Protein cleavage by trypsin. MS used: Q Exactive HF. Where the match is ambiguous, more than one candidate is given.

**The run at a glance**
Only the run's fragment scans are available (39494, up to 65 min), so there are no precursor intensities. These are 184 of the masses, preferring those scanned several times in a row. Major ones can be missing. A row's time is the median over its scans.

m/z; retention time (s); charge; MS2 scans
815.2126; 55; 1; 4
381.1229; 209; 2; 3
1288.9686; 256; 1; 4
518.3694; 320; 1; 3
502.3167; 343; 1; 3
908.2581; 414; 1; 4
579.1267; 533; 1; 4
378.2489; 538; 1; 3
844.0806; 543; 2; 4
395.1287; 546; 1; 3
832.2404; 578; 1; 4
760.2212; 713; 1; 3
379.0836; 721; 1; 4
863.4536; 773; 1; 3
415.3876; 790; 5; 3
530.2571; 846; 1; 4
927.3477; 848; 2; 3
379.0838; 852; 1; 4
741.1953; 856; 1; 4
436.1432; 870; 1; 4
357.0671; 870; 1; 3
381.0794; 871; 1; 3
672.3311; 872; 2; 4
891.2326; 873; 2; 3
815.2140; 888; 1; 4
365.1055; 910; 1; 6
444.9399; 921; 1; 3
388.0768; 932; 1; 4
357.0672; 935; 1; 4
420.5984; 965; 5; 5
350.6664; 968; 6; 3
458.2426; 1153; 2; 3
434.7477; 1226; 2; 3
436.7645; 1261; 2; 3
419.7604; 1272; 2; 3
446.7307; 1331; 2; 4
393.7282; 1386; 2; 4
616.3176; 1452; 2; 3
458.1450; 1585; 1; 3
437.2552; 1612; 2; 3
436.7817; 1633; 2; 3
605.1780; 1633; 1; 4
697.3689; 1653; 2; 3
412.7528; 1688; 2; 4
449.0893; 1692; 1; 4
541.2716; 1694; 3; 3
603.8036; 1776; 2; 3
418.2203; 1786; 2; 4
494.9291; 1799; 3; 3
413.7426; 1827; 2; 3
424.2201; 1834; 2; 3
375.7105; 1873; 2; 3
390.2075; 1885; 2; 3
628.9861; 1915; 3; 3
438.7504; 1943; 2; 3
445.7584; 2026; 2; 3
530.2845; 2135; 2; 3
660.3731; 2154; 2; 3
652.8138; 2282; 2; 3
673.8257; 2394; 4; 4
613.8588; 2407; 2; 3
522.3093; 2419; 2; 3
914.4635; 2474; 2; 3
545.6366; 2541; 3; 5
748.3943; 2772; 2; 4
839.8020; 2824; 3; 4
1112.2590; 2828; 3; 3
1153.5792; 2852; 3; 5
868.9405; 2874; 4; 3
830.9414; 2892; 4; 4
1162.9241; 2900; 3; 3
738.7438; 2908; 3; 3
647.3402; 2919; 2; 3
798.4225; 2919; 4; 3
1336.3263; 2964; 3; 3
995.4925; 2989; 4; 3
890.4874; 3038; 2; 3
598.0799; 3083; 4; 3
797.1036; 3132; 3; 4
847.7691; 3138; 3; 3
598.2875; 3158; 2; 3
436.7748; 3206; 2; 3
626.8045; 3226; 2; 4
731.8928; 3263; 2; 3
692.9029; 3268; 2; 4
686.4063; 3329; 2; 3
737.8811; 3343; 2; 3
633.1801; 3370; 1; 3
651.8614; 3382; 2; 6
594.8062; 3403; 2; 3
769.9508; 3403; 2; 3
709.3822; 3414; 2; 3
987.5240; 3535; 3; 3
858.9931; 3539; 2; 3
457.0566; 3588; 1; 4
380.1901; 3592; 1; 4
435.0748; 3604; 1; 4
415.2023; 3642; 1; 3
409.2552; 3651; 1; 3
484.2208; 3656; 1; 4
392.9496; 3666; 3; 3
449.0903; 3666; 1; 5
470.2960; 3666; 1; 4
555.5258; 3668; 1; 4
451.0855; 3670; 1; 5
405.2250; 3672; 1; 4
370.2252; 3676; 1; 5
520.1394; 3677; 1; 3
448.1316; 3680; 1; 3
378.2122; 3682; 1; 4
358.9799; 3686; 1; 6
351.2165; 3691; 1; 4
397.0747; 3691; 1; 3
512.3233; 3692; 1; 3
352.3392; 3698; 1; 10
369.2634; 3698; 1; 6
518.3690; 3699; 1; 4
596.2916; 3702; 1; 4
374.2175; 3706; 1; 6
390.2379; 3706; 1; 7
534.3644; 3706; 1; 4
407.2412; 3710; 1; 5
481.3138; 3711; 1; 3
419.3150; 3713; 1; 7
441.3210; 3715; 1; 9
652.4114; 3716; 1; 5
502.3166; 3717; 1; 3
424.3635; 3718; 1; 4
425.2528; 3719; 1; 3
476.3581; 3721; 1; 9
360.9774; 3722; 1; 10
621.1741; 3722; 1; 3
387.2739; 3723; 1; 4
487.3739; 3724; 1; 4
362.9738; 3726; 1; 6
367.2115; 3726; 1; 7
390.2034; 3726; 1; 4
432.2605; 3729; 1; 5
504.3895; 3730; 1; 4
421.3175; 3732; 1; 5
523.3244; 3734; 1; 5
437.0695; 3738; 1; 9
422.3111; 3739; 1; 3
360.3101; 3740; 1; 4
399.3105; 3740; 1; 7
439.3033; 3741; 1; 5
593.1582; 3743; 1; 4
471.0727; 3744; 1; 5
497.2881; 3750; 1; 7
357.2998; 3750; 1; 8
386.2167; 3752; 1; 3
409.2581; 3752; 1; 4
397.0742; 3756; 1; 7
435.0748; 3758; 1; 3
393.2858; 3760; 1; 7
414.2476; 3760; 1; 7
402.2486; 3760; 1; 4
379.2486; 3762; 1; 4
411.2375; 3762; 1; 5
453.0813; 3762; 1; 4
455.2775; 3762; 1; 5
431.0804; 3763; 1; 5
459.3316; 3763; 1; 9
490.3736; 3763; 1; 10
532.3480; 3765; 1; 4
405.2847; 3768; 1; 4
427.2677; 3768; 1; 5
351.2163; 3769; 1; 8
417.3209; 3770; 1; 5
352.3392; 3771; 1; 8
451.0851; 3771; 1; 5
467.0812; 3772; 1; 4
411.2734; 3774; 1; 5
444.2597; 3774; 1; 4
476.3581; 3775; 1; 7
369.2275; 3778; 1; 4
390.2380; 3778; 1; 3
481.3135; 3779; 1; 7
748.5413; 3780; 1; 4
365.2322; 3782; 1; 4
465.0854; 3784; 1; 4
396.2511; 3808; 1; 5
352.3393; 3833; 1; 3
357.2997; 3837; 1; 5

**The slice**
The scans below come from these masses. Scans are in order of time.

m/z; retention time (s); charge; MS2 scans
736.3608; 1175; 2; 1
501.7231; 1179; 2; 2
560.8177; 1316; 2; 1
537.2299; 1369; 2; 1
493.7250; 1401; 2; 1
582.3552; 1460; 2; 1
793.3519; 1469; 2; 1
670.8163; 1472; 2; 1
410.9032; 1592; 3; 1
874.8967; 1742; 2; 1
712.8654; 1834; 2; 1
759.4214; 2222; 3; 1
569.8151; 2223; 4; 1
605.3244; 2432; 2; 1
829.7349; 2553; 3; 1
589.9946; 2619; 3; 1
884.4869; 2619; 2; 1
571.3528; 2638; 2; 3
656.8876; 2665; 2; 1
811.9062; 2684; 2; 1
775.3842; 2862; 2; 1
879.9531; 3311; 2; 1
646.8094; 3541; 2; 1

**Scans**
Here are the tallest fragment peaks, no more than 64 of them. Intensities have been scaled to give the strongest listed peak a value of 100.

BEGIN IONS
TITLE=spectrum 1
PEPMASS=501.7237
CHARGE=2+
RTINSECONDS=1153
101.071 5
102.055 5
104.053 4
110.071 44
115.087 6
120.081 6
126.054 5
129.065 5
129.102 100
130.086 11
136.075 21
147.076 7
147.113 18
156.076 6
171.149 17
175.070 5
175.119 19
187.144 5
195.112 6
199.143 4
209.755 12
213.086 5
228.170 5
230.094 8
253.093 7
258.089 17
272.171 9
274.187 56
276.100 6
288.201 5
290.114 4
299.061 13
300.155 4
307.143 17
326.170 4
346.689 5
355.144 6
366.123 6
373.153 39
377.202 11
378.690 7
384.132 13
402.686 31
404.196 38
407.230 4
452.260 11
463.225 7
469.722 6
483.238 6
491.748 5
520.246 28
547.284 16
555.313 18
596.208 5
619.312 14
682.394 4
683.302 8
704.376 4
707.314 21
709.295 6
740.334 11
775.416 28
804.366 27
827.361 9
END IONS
Proposed peptide: MDHPDLM(+15.99)K
Confidence: confident
Fragment matches:
m/z 147.113: y1
m/z 407.230: y3
m/z 619.312: y5
m/z 378.690: y6(2+)
m/z 384.132: b3
m/z 596.208: b5
m/z 709.295: b6
m/z 129.102: y1-H2O
m/z 130.086: y1-NH3
m/z 555.313: y5-CH4SO
m/z 346.689: y6-CH4SO(2+)
m/z 366.123: b3-H2O
m/z 469.722: prec-CH4SO(2+)
m/z 104.053: immonium M
m/z 110.071: immonium H

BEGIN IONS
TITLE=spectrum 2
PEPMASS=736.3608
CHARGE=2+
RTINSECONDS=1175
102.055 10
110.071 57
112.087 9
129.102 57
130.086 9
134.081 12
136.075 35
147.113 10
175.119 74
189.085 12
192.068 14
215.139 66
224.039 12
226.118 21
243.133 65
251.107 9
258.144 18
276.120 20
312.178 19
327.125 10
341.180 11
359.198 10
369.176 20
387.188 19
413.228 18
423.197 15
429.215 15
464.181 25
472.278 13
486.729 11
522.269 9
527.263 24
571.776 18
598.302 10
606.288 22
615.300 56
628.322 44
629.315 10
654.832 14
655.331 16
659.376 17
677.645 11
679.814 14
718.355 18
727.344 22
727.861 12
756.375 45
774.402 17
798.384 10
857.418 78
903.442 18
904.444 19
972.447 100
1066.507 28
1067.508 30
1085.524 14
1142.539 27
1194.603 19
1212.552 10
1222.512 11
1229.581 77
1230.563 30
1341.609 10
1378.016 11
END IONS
Proposed peptide: LESGLDTQTNTHR
Confidence: confident
Fragment matches:
m/z 175.119: y1
m/z 312.178: y2
m/z 413.228: y3
m/z 527.263: y4
m/z 628.322: y5
m/z 756.375: y6
m/z 857.418: y7
m/z 429.215: y7(2+)
m/z 972.447: y8
m/z 486.729: y8(2+)
m/z 1085.524: y9
m/z 1142.539: y10
m/z 571.776: y10(2+)
m/z 1229.581: y11
m/z 679.814: y12(2+)
m/z 243.133: b2
m/z 387.188: b4
m/z 615.300: b6
m/z 1067.508: y9-H2O
m/z 1212.552: y11-NH3
m/z 606.288: y11-H2O(2+)
m/z 1341.609: y12-NH3
m/z 369.176: b4-H2O
m/z 215.139: a2
m/z 727.344: prec-H2O(2+)
m/z 727.861: prec-NH3(2+)
m/z 258.144: int(SGL)
m/z 102.055: immonium E
m/z 110.071: immonium H
m/z 112.087: immonium R-NH3

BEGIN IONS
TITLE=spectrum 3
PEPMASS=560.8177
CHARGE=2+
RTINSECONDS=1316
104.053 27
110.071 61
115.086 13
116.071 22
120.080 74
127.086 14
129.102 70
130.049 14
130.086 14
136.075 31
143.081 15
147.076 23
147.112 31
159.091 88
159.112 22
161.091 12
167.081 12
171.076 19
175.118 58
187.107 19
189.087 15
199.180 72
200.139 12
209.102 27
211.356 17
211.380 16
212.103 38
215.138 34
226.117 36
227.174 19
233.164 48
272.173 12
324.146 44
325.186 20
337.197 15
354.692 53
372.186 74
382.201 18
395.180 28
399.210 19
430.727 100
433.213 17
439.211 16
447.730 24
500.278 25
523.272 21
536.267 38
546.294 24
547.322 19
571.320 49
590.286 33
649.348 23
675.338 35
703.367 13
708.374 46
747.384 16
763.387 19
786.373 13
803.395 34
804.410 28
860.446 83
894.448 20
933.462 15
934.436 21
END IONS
Proposed peptide: IIWHAKPQQ
Confidence: leaning
Fragment matches:
m/z 147.076: y1
m/z 372.186: y3
m/z 500.278: y4
m/z 571.320: y5
m/z 708.374: y6
m/z 354.692: y6(2+)
m/z 894.448: y7
m/z 447.730: y7(2+)
m/z 227.174: b2
m/z 130.049: y1-NH3
m/z 199.180: a2
m/z 337.197: int(HAK)
m/z 395.180: int(WHA)
m/z 523.272: int(WHAK)
m/z 110.071: immonium H
m/z 159.091: immonium W

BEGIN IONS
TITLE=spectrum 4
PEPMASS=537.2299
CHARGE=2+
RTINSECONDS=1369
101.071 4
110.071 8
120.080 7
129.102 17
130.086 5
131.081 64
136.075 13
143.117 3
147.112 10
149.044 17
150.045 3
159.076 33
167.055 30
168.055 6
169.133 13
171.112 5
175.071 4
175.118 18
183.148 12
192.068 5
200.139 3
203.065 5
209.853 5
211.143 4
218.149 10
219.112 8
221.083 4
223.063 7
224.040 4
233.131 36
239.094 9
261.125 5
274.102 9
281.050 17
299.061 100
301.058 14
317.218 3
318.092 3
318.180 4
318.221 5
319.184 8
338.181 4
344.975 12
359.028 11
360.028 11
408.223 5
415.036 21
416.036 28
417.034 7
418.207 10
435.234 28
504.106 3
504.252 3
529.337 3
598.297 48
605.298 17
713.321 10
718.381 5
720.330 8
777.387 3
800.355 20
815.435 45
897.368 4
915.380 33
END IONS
Proposed peptide: SADSDYPYR
Confidence: confident
Fragment matches:
m/z 175.118: y1
m/z 338.181: y2
m/z 435.234: y3
m/z 598.297: y4
m/z 713.321: y5
m/z 800.355: y6
m/z 915.380: y7
m/z 159.076: b2
m/z 274.102: b3
m/z 418.207: y3-NH3
m/z 897.368: y7-H2O
m/z 131.081: a2
m/z 318.092: int(DSD)
m/z 136.075: immonium Y

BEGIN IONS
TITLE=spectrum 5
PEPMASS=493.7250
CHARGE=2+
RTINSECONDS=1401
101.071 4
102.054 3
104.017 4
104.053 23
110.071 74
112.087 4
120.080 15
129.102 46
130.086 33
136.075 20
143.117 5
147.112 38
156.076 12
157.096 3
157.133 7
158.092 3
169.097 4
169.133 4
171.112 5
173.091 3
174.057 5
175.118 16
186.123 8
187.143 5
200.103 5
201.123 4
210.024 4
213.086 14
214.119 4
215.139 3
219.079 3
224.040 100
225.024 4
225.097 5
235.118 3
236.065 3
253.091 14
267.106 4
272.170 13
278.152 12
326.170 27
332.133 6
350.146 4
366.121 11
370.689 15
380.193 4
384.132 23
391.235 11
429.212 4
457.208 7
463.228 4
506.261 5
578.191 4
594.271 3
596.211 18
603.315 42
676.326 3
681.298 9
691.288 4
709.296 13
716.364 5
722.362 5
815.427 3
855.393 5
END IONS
Against scan 1, this peptide measures about 16.00 Da lighter. Shared peaks include that scan's b3, b5, b6 and y1. Shifted by that mass, divided by the ion's charge: scan 1's y3 to 391.235, y5 to 603.315, y6(2+) to 370.689.
Proposed peptide: MDHPDLMK
Confidence: confident
Fragment matches:
m/z 147.112: y1
m/z 278.152: y2
m/z 391.235: y3
m/z 506.261: y4
m/z 603.315: y5
m/z 370.689: y6(2+)
m/z 855.393: y7
m/z 384.132: b3
m/z 596.211: b5
m/z 709.296: b6
m/z 129.102: y1-H2O
m/z 130.086: y1-NH3
m/z 722.362: y6-H2O
m/z 366.121: b3-H2O
m/z 691.288: b6-H2O
m/z 219.079: a2
m/z 681.298: a6
m/z 213.086: int(PD)
m/z 225.097: int(DH-CO)
m/z 235.118: int(HP)
m/z 253.091: int(DH)
m/z 326.170: int(PDL)
m/z 350.146: int(DHP)
m/z 457.208: int(PDLM)
m/z 463.228: int(HPDL)
m/z 104.053: immonium M
m/z 110.071: immonium H

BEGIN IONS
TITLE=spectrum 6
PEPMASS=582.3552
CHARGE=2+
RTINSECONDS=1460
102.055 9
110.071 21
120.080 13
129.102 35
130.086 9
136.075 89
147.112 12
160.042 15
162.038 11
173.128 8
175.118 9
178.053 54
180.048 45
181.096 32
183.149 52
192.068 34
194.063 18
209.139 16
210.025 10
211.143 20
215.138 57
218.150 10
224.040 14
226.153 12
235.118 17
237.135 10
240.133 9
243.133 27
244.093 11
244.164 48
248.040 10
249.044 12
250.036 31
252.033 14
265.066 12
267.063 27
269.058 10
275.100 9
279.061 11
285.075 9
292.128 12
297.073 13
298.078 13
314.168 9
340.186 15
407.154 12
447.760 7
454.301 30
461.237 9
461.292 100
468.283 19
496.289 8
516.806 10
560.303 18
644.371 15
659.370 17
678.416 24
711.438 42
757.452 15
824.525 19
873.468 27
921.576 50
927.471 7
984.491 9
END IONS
Proposed peptide: LEPIEKPLPK
Confidence: confident
Fragment matches:
m/z 147.112: y1
m/z 244.164: y2
m/z 454.301: y4
m/z 711.438: y6
m/z 824.525: y7
m/z 921.576: y8
m/z 461.292: y8(2+)
m/z 243.133: b2
m/z 340.186: b3
m/z 129.102: y1-H2O
m/z 130.086: y1-NH3
m/z 226.153: y2-H2O
m/z 516.806: y9-H2O(2+)
m/z 215.138: a2
m/z 468.283: int(PIEK)
m/z 678.416: int(PIEKPL)
m/z 102.055: immonium E

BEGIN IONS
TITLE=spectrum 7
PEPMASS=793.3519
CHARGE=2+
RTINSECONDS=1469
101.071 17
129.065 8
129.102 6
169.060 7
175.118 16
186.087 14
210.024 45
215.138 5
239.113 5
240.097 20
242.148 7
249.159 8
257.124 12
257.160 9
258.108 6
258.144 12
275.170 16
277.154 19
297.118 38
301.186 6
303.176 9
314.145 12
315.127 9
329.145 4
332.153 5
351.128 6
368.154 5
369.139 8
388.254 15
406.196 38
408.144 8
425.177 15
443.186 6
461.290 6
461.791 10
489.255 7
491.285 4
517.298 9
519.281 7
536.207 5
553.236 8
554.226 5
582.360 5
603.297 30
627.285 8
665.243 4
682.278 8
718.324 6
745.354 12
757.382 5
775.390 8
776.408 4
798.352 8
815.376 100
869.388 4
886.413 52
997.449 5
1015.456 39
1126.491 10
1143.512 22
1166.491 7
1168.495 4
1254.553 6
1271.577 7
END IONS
Proposed peptide: EGQQQEAPDNWQR
Confidence: confident
Fragment matches:
m/z 175.118: y1
m/z 303.176: y2
m/z 489.255: y3
m/z 603.297: y4
m/z 718.324: y5
m/z 815.376: y6
m/z 886.413: y7
m/z 1015.456: y8
m/z 1143.512: y9
m/z 1271.577: y10
m/z 315.127: b3
m/z 443.186: b4
m/z 798.352: y6-NH3
m/z 869.388: y7-NH3
m/z 997.449: y8-H2O
m/z 1126.491: y9-NH3
m/z 1254.553: y10-NH3
m/z 627.285: y10-H2O(2+)
m/z 169.060: b2-H2O
m/z 297.118: b3-H2O
m/z 425.177: b4-H2O
m/z 553.236: b5-H2O
m/z 682.278: b6-H2O
m/z 186.087: int(GQ)
m/z 240.097: int(QE-H2O)
m/z 257.124: int(QQ)
m/z 258.108: int(QE)
m/z 314.145: int(GQQ)
m/z 329.145: int(QEA)
m/z 101.071: immonium Q

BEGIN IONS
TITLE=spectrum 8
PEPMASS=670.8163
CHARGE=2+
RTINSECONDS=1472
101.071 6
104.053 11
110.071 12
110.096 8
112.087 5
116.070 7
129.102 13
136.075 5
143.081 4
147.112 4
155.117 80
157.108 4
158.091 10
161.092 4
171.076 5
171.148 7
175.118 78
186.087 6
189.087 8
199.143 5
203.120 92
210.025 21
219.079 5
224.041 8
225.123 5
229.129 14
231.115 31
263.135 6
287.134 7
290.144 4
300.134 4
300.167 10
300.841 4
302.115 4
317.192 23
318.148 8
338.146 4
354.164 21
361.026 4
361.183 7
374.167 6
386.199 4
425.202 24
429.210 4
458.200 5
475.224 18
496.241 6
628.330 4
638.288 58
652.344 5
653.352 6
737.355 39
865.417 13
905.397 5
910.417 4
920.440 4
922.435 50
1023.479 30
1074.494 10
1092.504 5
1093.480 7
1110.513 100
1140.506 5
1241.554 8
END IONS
Proposed peptide: VMSTGQVYNADR
Confidence: confident
Fragment matches:
m/z 175.118: y1
m/z 290.144: y2
m/z 361.183: y3
m/z 475.224: y4
m/z 638.288: y5
m/z 737.355: y6
m/z 865.417: y7
m/z 922.435: y8
m/z 1023.479: y9
m/z 1110.513: y10
m/z 1241.554: y11
m/z 231.115: b2
m/z 318.148: b3
m/z 157.108: y1-H2O
m/z 158.091: y1-NH3
m/z 1092.504: y10-H2O
m/z 1093.480: y10-NH3
m/z 300.134: b3-H2O
m/z 203.120: a2
m/z 161.092: int(ST-CO)
m/z 171.076: int(ST-H2O)
m/z 186.087: int(GQ)
m/z 189.087: int(ST)
m/z 219.079: int(MS)
m/z 287.134: int(TGQ)
m/z 374.167: int(STGQ)
m/z 386.199: int(TGQV)
m/z 101.071: immonium Q
m/z 104.053: immonium M
m/z 112.087: immonium R-NH3
m/z 136.075: immonium Y

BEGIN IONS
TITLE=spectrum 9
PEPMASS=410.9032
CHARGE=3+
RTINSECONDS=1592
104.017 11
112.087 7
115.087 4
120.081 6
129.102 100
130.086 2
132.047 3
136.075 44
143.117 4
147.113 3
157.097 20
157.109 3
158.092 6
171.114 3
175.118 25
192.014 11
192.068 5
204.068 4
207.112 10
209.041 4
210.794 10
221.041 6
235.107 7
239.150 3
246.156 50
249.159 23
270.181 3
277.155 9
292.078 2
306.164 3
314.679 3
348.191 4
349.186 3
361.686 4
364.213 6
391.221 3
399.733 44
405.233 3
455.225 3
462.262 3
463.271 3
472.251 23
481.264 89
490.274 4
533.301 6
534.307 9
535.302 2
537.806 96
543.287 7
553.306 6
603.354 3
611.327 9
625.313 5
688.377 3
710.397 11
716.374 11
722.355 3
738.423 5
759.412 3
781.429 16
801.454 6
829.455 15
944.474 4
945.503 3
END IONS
Proposed peptide: GVLYAVRPEAR
Confidence: confident
Fragment matches:
m/z 175.118: y1
m/z 246.156: y2
m/z 472.251: y4
m/z 314.679: y5(2+)
m/z 364.213: y6(2+)
m/z 399.733: y7(2+)
m/z 481.264: y8(2+)
m/z 537.806: y9(2+)
m/z 157.097: b2
m/z 270.181: b3
m/z 603.354: b6
m/z 157.109: y1-H2O
m/z 158.092: y1-NH3
m/z 455.225: y4-NH3
m/z 611.327: y5-NH3
m/z 306.164: y5-NH3(2+)
m/z 710.397: y6-NH3
m/z 781.429: y7-NH3
m/z 391.221: y7-NH3(2+)
m/z 129.102: a2
m/z 143.117: int(AV-CO)
m/z 171.114: int(AV)
m/z 207.112: int(YA-CO)
m/z 235.107: int(YA)
m/z 249.159: int(LY-CO)
m/z 277.155: int(LY)
m/z 348.191: int(LYA)
m/z 490.274: int(YAVR)
m/z 112.087: immonium R-NH3
m/z 136.075: immonium Y

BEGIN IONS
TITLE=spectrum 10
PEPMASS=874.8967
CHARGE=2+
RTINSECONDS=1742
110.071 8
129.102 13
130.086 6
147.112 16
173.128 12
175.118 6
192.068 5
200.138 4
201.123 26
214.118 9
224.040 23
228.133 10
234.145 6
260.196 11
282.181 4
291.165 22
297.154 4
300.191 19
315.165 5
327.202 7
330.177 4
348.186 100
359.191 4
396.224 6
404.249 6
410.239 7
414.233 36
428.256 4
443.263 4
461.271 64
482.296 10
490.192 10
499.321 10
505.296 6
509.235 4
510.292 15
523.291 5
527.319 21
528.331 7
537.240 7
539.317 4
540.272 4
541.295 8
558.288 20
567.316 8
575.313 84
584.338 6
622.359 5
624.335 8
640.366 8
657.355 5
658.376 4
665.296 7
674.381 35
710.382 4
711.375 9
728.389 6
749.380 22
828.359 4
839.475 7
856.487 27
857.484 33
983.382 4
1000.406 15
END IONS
Proposed peptide: DGLNHQYGDPNYDIK
Confidence: fairly confident
Fragment matches:
m/z 147.112: y1
m/z 260.196: y2
m/z 749.380: y6
m/z 537.240: b5
m/z 665.296: b6
m/z 828.359: b7
m/z 1000.406: b9
m/z 129.102: y1-H2O
m/z 130.086: y1-NH3
m/z 983.382: b9-NH3
m/z 110.071: immonium H

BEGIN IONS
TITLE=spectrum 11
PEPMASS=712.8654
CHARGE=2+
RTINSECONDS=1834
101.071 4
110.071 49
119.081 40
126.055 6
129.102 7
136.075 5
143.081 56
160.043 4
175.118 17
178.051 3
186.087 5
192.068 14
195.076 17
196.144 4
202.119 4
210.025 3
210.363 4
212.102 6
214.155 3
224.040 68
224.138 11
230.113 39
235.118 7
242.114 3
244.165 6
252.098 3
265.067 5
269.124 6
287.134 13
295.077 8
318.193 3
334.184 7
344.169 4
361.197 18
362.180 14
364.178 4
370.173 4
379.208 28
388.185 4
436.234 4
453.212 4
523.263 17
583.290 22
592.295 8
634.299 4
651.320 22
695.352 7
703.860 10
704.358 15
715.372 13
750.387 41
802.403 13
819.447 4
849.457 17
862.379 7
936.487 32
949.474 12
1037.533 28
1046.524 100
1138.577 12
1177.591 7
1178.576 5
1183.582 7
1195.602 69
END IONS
Proposed peptide: QLHPFSPIGSGER
Confidence: confident
Fragment matches:
m/z 175.118: y1
m/z 715.372: y7
m/z 802.403: y8
m/z 949.474: y9
m/z 1046.524: y10
m/z 1183.582: y11
m/z 592.295: y11(2+)
m/z 379.208: b3
m/z 287.134: y2-NH3
m/z 583.290: y11-H2O(2+)
m/z 224.138: b2-H2O
m/z 361.197: b3-H2O
m/z 362.180: b3-NH3
m/z 101.071: a1
m/z 214.155: a2
m/z 703.860: prec-H2O(2+)
m/z 704.358: prec-NH3(2+)
m/z 110.071: immonium H

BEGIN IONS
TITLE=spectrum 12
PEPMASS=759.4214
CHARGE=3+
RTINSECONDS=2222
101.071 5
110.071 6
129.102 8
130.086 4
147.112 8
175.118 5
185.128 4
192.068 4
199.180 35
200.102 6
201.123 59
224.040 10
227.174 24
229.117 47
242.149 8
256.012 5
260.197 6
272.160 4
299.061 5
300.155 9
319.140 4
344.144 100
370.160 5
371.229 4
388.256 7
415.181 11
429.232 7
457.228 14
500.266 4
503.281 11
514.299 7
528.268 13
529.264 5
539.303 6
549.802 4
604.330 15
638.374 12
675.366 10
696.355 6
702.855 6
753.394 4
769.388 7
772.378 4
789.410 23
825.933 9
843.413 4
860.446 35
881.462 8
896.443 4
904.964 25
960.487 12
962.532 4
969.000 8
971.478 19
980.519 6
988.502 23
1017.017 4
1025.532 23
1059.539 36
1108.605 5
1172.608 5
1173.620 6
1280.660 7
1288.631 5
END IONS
Proposed peptide: LILQSALEQGDKVQDVHNIR
Confidence: fairly confident
Fragment matches:
m/z 175.118: y1
m/z 539.303: y4
m/z 638.374: y5
m/z 753.394: y6
m/z 881.462: y7
m/z 980.519: y8
m/z 1108.605: y9
m/z 1280.660: y11
m/z 769.388: y13(2+)
m/z 825.933: y14(2+)
m/z 904.964: y16(2+)
m/z 969.000: y17(2+)
m/z 1025.532: y18(2+)
m/z 227.174: b2
m/z 962.532: y8-H2O
m/z 696.355: y12-NH3(2+)
m/z 896.443: y16-NH3(2+)
m/z 960.487: y17-NH3(2+)
m/z 1017.017: y18-NH3(2+)
m/z 199.180: a2
m/z 272.160: int(SAL)
m/z 101.071: immonium Q
m/z 110.071: immonium H
Likely also present: DLDLAQANATDQLK, 2+, precursor 758.38. Ions: y1 147.112, b2 229.117, y2 260.197, b3 344.144, y3 388.256, b4 457.228, y4 503.281, b5 528.268, y5 604.330, y6 675.366, y7 789.410, y8 860.446, y9 988.502, y10 1059.539

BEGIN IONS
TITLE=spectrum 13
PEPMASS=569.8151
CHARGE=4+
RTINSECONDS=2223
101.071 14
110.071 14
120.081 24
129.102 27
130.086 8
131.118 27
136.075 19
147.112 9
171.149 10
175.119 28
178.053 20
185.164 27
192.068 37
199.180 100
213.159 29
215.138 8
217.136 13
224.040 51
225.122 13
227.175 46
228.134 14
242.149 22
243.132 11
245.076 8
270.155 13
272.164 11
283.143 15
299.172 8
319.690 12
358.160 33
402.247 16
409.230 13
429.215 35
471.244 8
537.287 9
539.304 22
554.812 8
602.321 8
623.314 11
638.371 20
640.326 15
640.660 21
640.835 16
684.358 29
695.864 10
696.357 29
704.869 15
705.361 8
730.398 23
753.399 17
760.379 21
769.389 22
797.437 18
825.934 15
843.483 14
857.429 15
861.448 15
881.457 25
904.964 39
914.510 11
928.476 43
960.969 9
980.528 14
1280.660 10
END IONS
The same neutral mass as scan 12, at another charge and at about the same time. The peaks in common include that scan's y5, y6, y7, y8, y11, y13(2+), y14(2+) and y16(2+).
Proposed peptide: LILQSALEQGDKVQDVHNIR
Confidence: confident
Fragment matches:
m/z 175.119: y1
m/z 402.247: y3
m/z 539.304: y4
m/z 270.155: y4(2+)
m/z 638.371: y5
m/z 319.690: y5(2+)
m/z 753.399: y6
m/z 881.457: y7
m/z 980.528: y8
m/z 554.812: y9(2+)
m/z 1280.660: y11
m/z 640.835: y11(2+)
m/z 704.869: y12(2+)
m/z 769.389: y13(2+)
m/z 825.934: y14(2+)
m/z 861.448: y15(2+)
m/z 904.964: y16(2+)
m/z 227.175: b2
m/z 695.864: y12-H2O(2+)
m/z 696.357: y12-NH3(2+)
m/z 760.379: y13-H2O(2+)
m/z 199.180: a2
m/z 215.138: int(LE-CO)
m/z 225.122: int(LE-H2O)
m/z 228.134: int(VQ)
m/z 242.149: int(LQ)
m/z 243.132: int(LE)
m/z 101.071: immonium Q
m/z 110.071: immonium H

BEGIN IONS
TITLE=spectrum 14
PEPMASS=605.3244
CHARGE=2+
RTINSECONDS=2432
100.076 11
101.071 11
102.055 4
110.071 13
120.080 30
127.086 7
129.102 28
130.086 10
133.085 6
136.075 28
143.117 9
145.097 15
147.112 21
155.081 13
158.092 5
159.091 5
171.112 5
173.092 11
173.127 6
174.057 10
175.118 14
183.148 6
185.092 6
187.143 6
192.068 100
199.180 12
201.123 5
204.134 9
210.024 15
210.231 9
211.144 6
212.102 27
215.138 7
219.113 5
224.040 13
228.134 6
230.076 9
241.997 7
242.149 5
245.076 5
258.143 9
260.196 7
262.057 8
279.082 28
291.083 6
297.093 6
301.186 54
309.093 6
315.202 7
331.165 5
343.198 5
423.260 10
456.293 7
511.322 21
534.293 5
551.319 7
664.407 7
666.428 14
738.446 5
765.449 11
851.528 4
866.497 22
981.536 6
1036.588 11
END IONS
Proposed peptide: GGDELNIPLPGK
Confidence: tentative
Alternative assignments: GGDELNLPLPGK [tentative]
Fragment matches, assuming the first:
m/z 147.112: y1
m/z 204.134: y2
m/z 301.186: y3
m/z 511.322: y5
m/z 738.446: y7
m/z 851.528: y8
m/z 230.076: b3
m/z 129.102: y1-H2O
m/z 130.086: y1-NH3
m/z 102.055: immonium E

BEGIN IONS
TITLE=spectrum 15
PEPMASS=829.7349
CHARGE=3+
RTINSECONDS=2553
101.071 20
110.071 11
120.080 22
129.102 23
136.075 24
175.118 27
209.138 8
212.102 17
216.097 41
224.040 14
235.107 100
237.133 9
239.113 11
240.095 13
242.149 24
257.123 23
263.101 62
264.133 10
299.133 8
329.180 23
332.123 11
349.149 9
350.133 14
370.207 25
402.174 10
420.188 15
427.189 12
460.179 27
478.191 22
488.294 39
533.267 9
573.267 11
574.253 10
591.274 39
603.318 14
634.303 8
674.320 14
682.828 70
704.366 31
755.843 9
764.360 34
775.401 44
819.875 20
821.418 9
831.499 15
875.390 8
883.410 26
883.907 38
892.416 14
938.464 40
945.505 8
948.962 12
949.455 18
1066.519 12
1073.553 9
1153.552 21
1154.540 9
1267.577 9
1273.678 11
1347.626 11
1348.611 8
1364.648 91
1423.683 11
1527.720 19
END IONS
Proposed peptide: DFSQLIQQYPNSQYATDANKR
Confidence: confident
Fragment matches:
m/z 175.118: y1
m/z 488.294: y4
m/z 603.318: y5
m/z 775.401: y7
m/z 938.464: y8
m/z 1066.519: y9
m/z 1153.552: y10
m/z 634.303: y11(2+)
m/z 1364.648: y12
m/z 682.828: y12(2+)
m/z 1527.720: y13
m/z 764.360: y13(2+)
m/z 892.416: y15(2+)
m/z 948.962: y16(2+)
m/z 263.101: b2
m/z 350.133: b3
m/z 478.191: b4
m/z 591.274: b5
m/z 1347.626: y12-NH3
m/z 674.320: y12-NH3(2+)
m/z 755.843: y13-NH3(2+)
m/z 819.875: y14-NH3(2+)
m/z 883.410: y15-H2O(2+)
m/z 883.907: y15-NH3(2+)
m/z 332.123: b3-H2O
m/z 460.179: b4-H2O
m/z 573.267: b5-H2O
m/z 574.253: b5-NH3
m/z 235.107: a2
m/z 212.102: int(PN)
m/z 216.097: int(SQ)
m/z 242.149: int(QL)
m/z 257.123: int(QQ)
m/z 299.133: int(PNS)
m/z 329.180: int(SQL)
m/z 370.207: int(IQQ)
m/z 420.188: int(QQY)
m/z 427.189: int(PNSQ)
m/z 533.267: int(IQQY)
m/z 101.071: immonium Q
m/z 120.080: immonium F
m/z 136.075: immonium Y
m/z 949.455: y16(2+) isotope

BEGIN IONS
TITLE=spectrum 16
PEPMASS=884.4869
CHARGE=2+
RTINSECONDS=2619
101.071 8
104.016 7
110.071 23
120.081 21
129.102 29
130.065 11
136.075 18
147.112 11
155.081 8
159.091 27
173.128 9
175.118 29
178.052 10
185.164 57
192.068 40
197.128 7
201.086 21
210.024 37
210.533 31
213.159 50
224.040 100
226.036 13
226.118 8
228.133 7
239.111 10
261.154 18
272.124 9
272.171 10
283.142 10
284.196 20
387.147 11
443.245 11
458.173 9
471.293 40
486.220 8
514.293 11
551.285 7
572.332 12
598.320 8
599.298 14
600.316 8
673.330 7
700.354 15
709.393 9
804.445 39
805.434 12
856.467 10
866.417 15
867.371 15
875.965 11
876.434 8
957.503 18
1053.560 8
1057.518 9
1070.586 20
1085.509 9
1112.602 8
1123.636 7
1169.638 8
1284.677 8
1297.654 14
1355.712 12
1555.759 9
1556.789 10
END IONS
Proposed peptide: LVAEADVLTFHTPLNK
Confidence: confident
Fragment matches:
m/z 147.112: y1
m/z 261.154: y2
m/z 471.293: y4
m/z 572.332: y5
m/z 709.393: y6
m/z 856.467: y7
m/z 957.503: y8
m/z 1070.586: y9
m/z 1169.638: y10
m/z 1284.677: y11
m/z 1355.712: y12
m/z 213.159: b2
m/z 284.196: b3
m/z 599.298: b6
m/z 1297.654: b12
m/z 129.102: y1-H2O
m/z 1053.560: y9-NH3
m/z 185.164: a2
m/z 875.965: prec-NH3(2+)
m/z 272.124: int(AEA)
m/z 387.147: int(AEAD)
m/z 110.071: immonium H
m/z 120.081: immonium F

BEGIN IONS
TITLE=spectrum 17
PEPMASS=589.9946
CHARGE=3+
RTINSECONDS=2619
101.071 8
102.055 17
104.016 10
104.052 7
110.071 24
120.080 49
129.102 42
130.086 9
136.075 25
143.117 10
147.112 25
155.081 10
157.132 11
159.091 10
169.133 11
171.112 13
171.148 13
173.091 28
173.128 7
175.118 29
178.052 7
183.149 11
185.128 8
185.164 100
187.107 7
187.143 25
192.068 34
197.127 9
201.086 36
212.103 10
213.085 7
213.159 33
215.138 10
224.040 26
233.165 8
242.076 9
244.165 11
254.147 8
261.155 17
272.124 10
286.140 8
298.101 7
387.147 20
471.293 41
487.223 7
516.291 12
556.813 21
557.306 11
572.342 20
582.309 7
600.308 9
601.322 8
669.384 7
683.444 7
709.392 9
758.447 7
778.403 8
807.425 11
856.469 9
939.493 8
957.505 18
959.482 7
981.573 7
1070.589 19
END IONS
Same neutral mass as scan 16, at another charge and at about the same time. Recurring here: that scan's y1, y2, y4, y5, y6, y7, y8 and y9.
Proposed peptide: LVAEADVLTFHTPLNK
Confidence: confident
Fragment matches:
m/z 147.112: y1
m/z 261.155: y2
m/z 471.293: y4
m/z 572.342: y5
m/z 709.392: y6
m/z 856.469: y7
m/z 957.505: y8
m/z 1070.589: y9
m/z 778.403: y14(2+)
m/z 213.159: b2
m/z 129.102: y1-H2O
m/z 130.086: y1-NH3
m/z 939.493: y8-H2O
m/z 185.164: a2
m/z 272.124: int(AEA)
m/z 286.140: int(ADV)
m/z 387.147: int(AEAD)
m/z 102.055: immonium E
m/z 110.071: immonium H
m/z 120.080: immonium F

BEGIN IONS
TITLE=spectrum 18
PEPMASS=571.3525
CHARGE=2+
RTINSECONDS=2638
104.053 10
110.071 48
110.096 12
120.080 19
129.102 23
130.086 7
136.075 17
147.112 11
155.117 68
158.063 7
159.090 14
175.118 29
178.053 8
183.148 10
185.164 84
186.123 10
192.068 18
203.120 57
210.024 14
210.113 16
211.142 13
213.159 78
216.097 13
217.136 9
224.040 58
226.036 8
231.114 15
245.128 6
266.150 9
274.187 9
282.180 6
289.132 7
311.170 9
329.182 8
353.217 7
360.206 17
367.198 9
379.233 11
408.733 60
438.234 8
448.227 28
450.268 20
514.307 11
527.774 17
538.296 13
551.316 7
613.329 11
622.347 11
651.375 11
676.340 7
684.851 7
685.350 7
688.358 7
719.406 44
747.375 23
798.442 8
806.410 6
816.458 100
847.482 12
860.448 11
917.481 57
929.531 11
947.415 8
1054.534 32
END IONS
Proposed peptide: LVIPPALAYGK
Confidence: confident
Fragment matches:
m/z 147.112: y1
m/z 367.198: y3
m/z 438.234: y4
m/z 551.316: y5
m/z 622.347: y6
m/z 719.406: y7
m/z 360.206: y7(2+)
m/z 816.458: y8
m/z 408.733: y8(2+)
m/z 213.159: b2
m/z 129.102: y1-H2O
m/z 130.086: y1-NH3
m/z 186.123: y2-H2O
m/z 185.164: a2
m/z 266.150: int(PPA)
m/z 282.180: int(PAL)
m/z 353.217: int(PALA)
m/z 379.233: int(IPPA)
m/z 450.268: int(PPALA)
m/z 613.329: int(PPALAY)
m/z 136.075: immonium Y

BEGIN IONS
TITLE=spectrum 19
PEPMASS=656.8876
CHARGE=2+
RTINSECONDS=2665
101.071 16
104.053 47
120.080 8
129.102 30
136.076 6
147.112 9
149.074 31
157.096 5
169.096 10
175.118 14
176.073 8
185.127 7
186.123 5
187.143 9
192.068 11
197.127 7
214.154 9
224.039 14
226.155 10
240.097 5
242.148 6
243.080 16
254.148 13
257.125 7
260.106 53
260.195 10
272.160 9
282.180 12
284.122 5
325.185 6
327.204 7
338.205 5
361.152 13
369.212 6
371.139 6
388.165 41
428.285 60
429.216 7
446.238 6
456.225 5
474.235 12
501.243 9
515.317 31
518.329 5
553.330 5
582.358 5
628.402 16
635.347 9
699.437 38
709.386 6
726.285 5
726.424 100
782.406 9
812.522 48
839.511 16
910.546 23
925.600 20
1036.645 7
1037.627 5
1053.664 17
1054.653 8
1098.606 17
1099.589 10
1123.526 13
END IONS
Proposed peptide: MQQILALSPALK
Confidence: confident
Fragment matches:
m/z 147.112: y1
m/z 260.195: y2
m/z 428.285: y4
m/z 515.317: y5
m/z 628.402: y6
m/z 699.437: y7
m/z 812.522: y8
m/z 925.600: y9
m/z 1053.664: y10
m/z 260.106: b2
m/z 388.165: b3
m/z 501.243: b4
m/z 129.102: y1-H2O
m/z 1036.645: y10-NH3
m/z 518.329: y10-H2O(2+)
m/z 582.358: y11-H2O(2+)
m/z 243.080: b2-NH3
m/z 371.139: b3-NH3
m/z 169.096: int(PA)
m/z 185.127: int(LA)
m/z 214.154: int(QI-CO)
m/z 242.148: int(QI)
m/z 257.125: int(QQ)
m/z 282.180: int(PAL)
m/z 369.212: int(ALSP)
m/z 101.071: immonium Q
m/z 104.053: immonium M
Likely also present: LTGMAIPLNNLR, 2+, precursor 656.87. Ions: y1 175.118, b3 272.160, b5 474.235, y6 726.424, y7 839.511, y8 910.546, y10 1098.606

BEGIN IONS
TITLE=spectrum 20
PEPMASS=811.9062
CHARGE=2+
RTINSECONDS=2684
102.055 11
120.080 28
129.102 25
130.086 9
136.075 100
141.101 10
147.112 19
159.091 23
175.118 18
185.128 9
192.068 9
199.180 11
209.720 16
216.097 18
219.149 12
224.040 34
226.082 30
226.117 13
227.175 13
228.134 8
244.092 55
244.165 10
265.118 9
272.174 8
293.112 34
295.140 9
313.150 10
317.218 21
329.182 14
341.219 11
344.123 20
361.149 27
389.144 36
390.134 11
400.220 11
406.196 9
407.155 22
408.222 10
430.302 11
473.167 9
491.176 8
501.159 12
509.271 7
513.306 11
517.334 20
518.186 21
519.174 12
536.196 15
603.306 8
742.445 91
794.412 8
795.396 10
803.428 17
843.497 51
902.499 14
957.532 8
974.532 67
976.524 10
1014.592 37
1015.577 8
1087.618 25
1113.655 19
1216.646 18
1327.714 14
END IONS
Proposed peptide: ENYEIMTPQSIGLK
Confidence: confident
Fragment matches:
m/z 147.112: y1
m/z 317.218: y3
m/z 430.302: y4
m/z 517.334: y5
m/z 742.445: y7
m/z 843.497: y8
m/z 974.532: y9
m/z 1087.618: y10
m/z 1216.646: y11
m/z 244.092: b2
m/z 407.155: b3
m/z 536.196: b4
m/z 129.102: y1-H2O
m/z 130.086: y1-NH3
m/z 226.082: b2-H2O
m/z 389.144: b3-H2O
m/z 390.134: b3-NH3
m/z 518.186: b4-H2O
m/z 519.174: b4-NH3
m/z 102.055: a1
m/z 216.097: a2
m/z 226.117: int(PQ)
m/z 265.118: int(YE-CO)
m/z 293.112: int(YE)
m/z 295.140: int(PQS-H2O)
m/z 313.150: int(PQS)
m/z 329.182: int(QSI)
m/z 406.196: int(YEI)
m/z 136.075: immonium Y

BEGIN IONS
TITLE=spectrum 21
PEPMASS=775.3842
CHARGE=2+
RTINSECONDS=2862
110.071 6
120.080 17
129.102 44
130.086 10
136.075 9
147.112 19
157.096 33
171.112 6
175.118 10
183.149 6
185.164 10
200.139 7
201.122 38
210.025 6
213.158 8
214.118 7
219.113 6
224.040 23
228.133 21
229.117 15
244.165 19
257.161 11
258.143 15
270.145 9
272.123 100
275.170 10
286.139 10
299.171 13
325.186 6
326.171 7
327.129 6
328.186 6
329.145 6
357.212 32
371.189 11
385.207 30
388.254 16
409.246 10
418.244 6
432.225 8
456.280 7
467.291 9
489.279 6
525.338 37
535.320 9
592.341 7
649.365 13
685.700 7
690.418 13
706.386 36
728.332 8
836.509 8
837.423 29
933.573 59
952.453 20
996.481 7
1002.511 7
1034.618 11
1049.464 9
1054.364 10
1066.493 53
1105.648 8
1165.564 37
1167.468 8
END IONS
Proposed peptide: GVDIVNDMGGGFLQK
Confidence: confident
Fragment matches:
m/z 147.112: y1
m/z 275.170: y2
m/z 388.254: y3
m/z 535.320: y4
m/z 592.341: y5
m/z 649.365: y6
m/z 706.386: y7
m/z 837.423: y8
m/z 952.453: y9
m/z 1066.493: y10
m/z 1165.564: y11
m/z 157.096: b2
m/z 272.123: b3
m/z 385.207: b4
m/z 130.086: y1-NH3
m/z 257.161: y2-H2O
m/z 258.143: y2-NH3
m/z 1049.464: y10-NH3
m/z 129.102: a2
m/z 357.212: a4
m/z 185.164: int(IV-CO)
m/z 201.122: int(DI-CO)
m/z 213.158: int(IV)
m/z 214.118: int(VN)
m/z 229.117: int(DI)
m/z 328.186: int(VDI)
m/z 329.145: int(VND)
m/z 120.080: immonium F
Likely also present: GGIAFATPPTIPLAPK, 2+, precursor 775.95. Ions: b3 228.133, y2 244.165, b4 299.171, y5 525.338, y9 933.573, y10 1034.618

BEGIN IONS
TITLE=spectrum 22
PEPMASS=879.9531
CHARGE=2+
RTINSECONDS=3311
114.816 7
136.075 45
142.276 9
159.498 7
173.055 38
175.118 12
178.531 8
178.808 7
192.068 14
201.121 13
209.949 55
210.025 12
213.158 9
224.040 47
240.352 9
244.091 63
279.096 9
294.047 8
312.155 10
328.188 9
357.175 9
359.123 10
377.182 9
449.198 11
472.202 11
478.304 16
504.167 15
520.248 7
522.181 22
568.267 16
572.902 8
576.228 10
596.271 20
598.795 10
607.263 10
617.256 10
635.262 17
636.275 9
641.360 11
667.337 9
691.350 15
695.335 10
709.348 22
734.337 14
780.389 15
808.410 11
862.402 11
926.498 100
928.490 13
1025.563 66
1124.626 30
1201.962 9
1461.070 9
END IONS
Proposed peptide: DGAYDLVVPSTYFIAK
Confidence: confident
Fragment matches:
m/z 478.304: y4
m/z 641.360: y5
m/z 926.498: y8
m/z 1025.563: y9
m/z 1124.626: y10
m/z 173.055: b2
m/z 244.091: b3
m/z 522.181: b5
m/z 635.262: b6
m/z 734.337: b7
m/z 201.121: y2-NH3
m/z 504.167: b5-H2O
m/z 617.256: b6-H2O
m/z 213.158: int(LV)
m/z 279.096: int(YD)
m/z 449.198: int(PSTY)
m/z 596.271: int(PSTYF)
m/z 709.348: int(PSTYFI)
m/z 136.075: immonium Y

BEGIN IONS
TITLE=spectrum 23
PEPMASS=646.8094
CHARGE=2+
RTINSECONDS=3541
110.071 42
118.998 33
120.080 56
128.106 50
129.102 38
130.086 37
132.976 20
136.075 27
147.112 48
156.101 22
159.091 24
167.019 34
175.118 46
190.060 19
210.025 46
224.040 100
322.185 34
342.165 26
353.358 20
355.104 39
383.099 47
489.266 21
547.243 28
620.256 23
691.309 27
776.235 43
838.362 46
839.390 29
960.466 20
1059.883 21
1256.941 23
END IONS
Proposed peptide: unassigned

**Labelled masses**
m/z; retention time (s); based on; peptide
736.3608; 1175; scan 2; LESGLDTQTNTHR
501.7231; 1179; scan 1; MDHPDLM(+15.99)K
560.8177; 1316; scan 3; IIWHAKPQQ (uncertain)
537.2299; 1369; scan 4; SADSDYPYR
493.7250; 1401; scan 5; MDHPDLMK
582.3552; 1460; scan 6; LEPIEKPLPK
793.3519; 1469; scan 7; EGQQQEAPDNWQR
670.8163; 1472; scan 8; VMSTGQVYNADR
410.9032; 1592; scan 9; GVLYAVRPEAR
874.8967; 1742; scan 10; DGLNHQYGDPNYDIK
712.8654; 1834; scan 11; QLHPFSPIGSGER
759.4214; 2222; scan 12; LILQSALEQGDKVQDVHNIR
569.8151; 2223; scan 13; LILQSALEQGDKVQDVHNIR
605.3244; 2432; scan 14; GGDELNIPLPGK (I or L uncertain)
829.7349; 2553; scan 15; DFSQLIQQYPNSQYATDANKR
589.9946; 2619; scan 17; LVAEADVLTFHTPLNK
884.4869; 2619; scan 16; LVAEADVLTFHTPLNK
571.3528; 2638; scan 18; LVIPPALAYGK
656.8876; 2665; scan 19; MQQILALSPALK
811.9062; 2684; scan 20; ENYEIMTPQSIGLK
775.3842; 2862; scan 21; GVDIVNDMGGGFLQK
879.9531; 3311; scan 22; DGAYDLVVPSTYFIAK
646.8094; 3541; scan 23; unassigned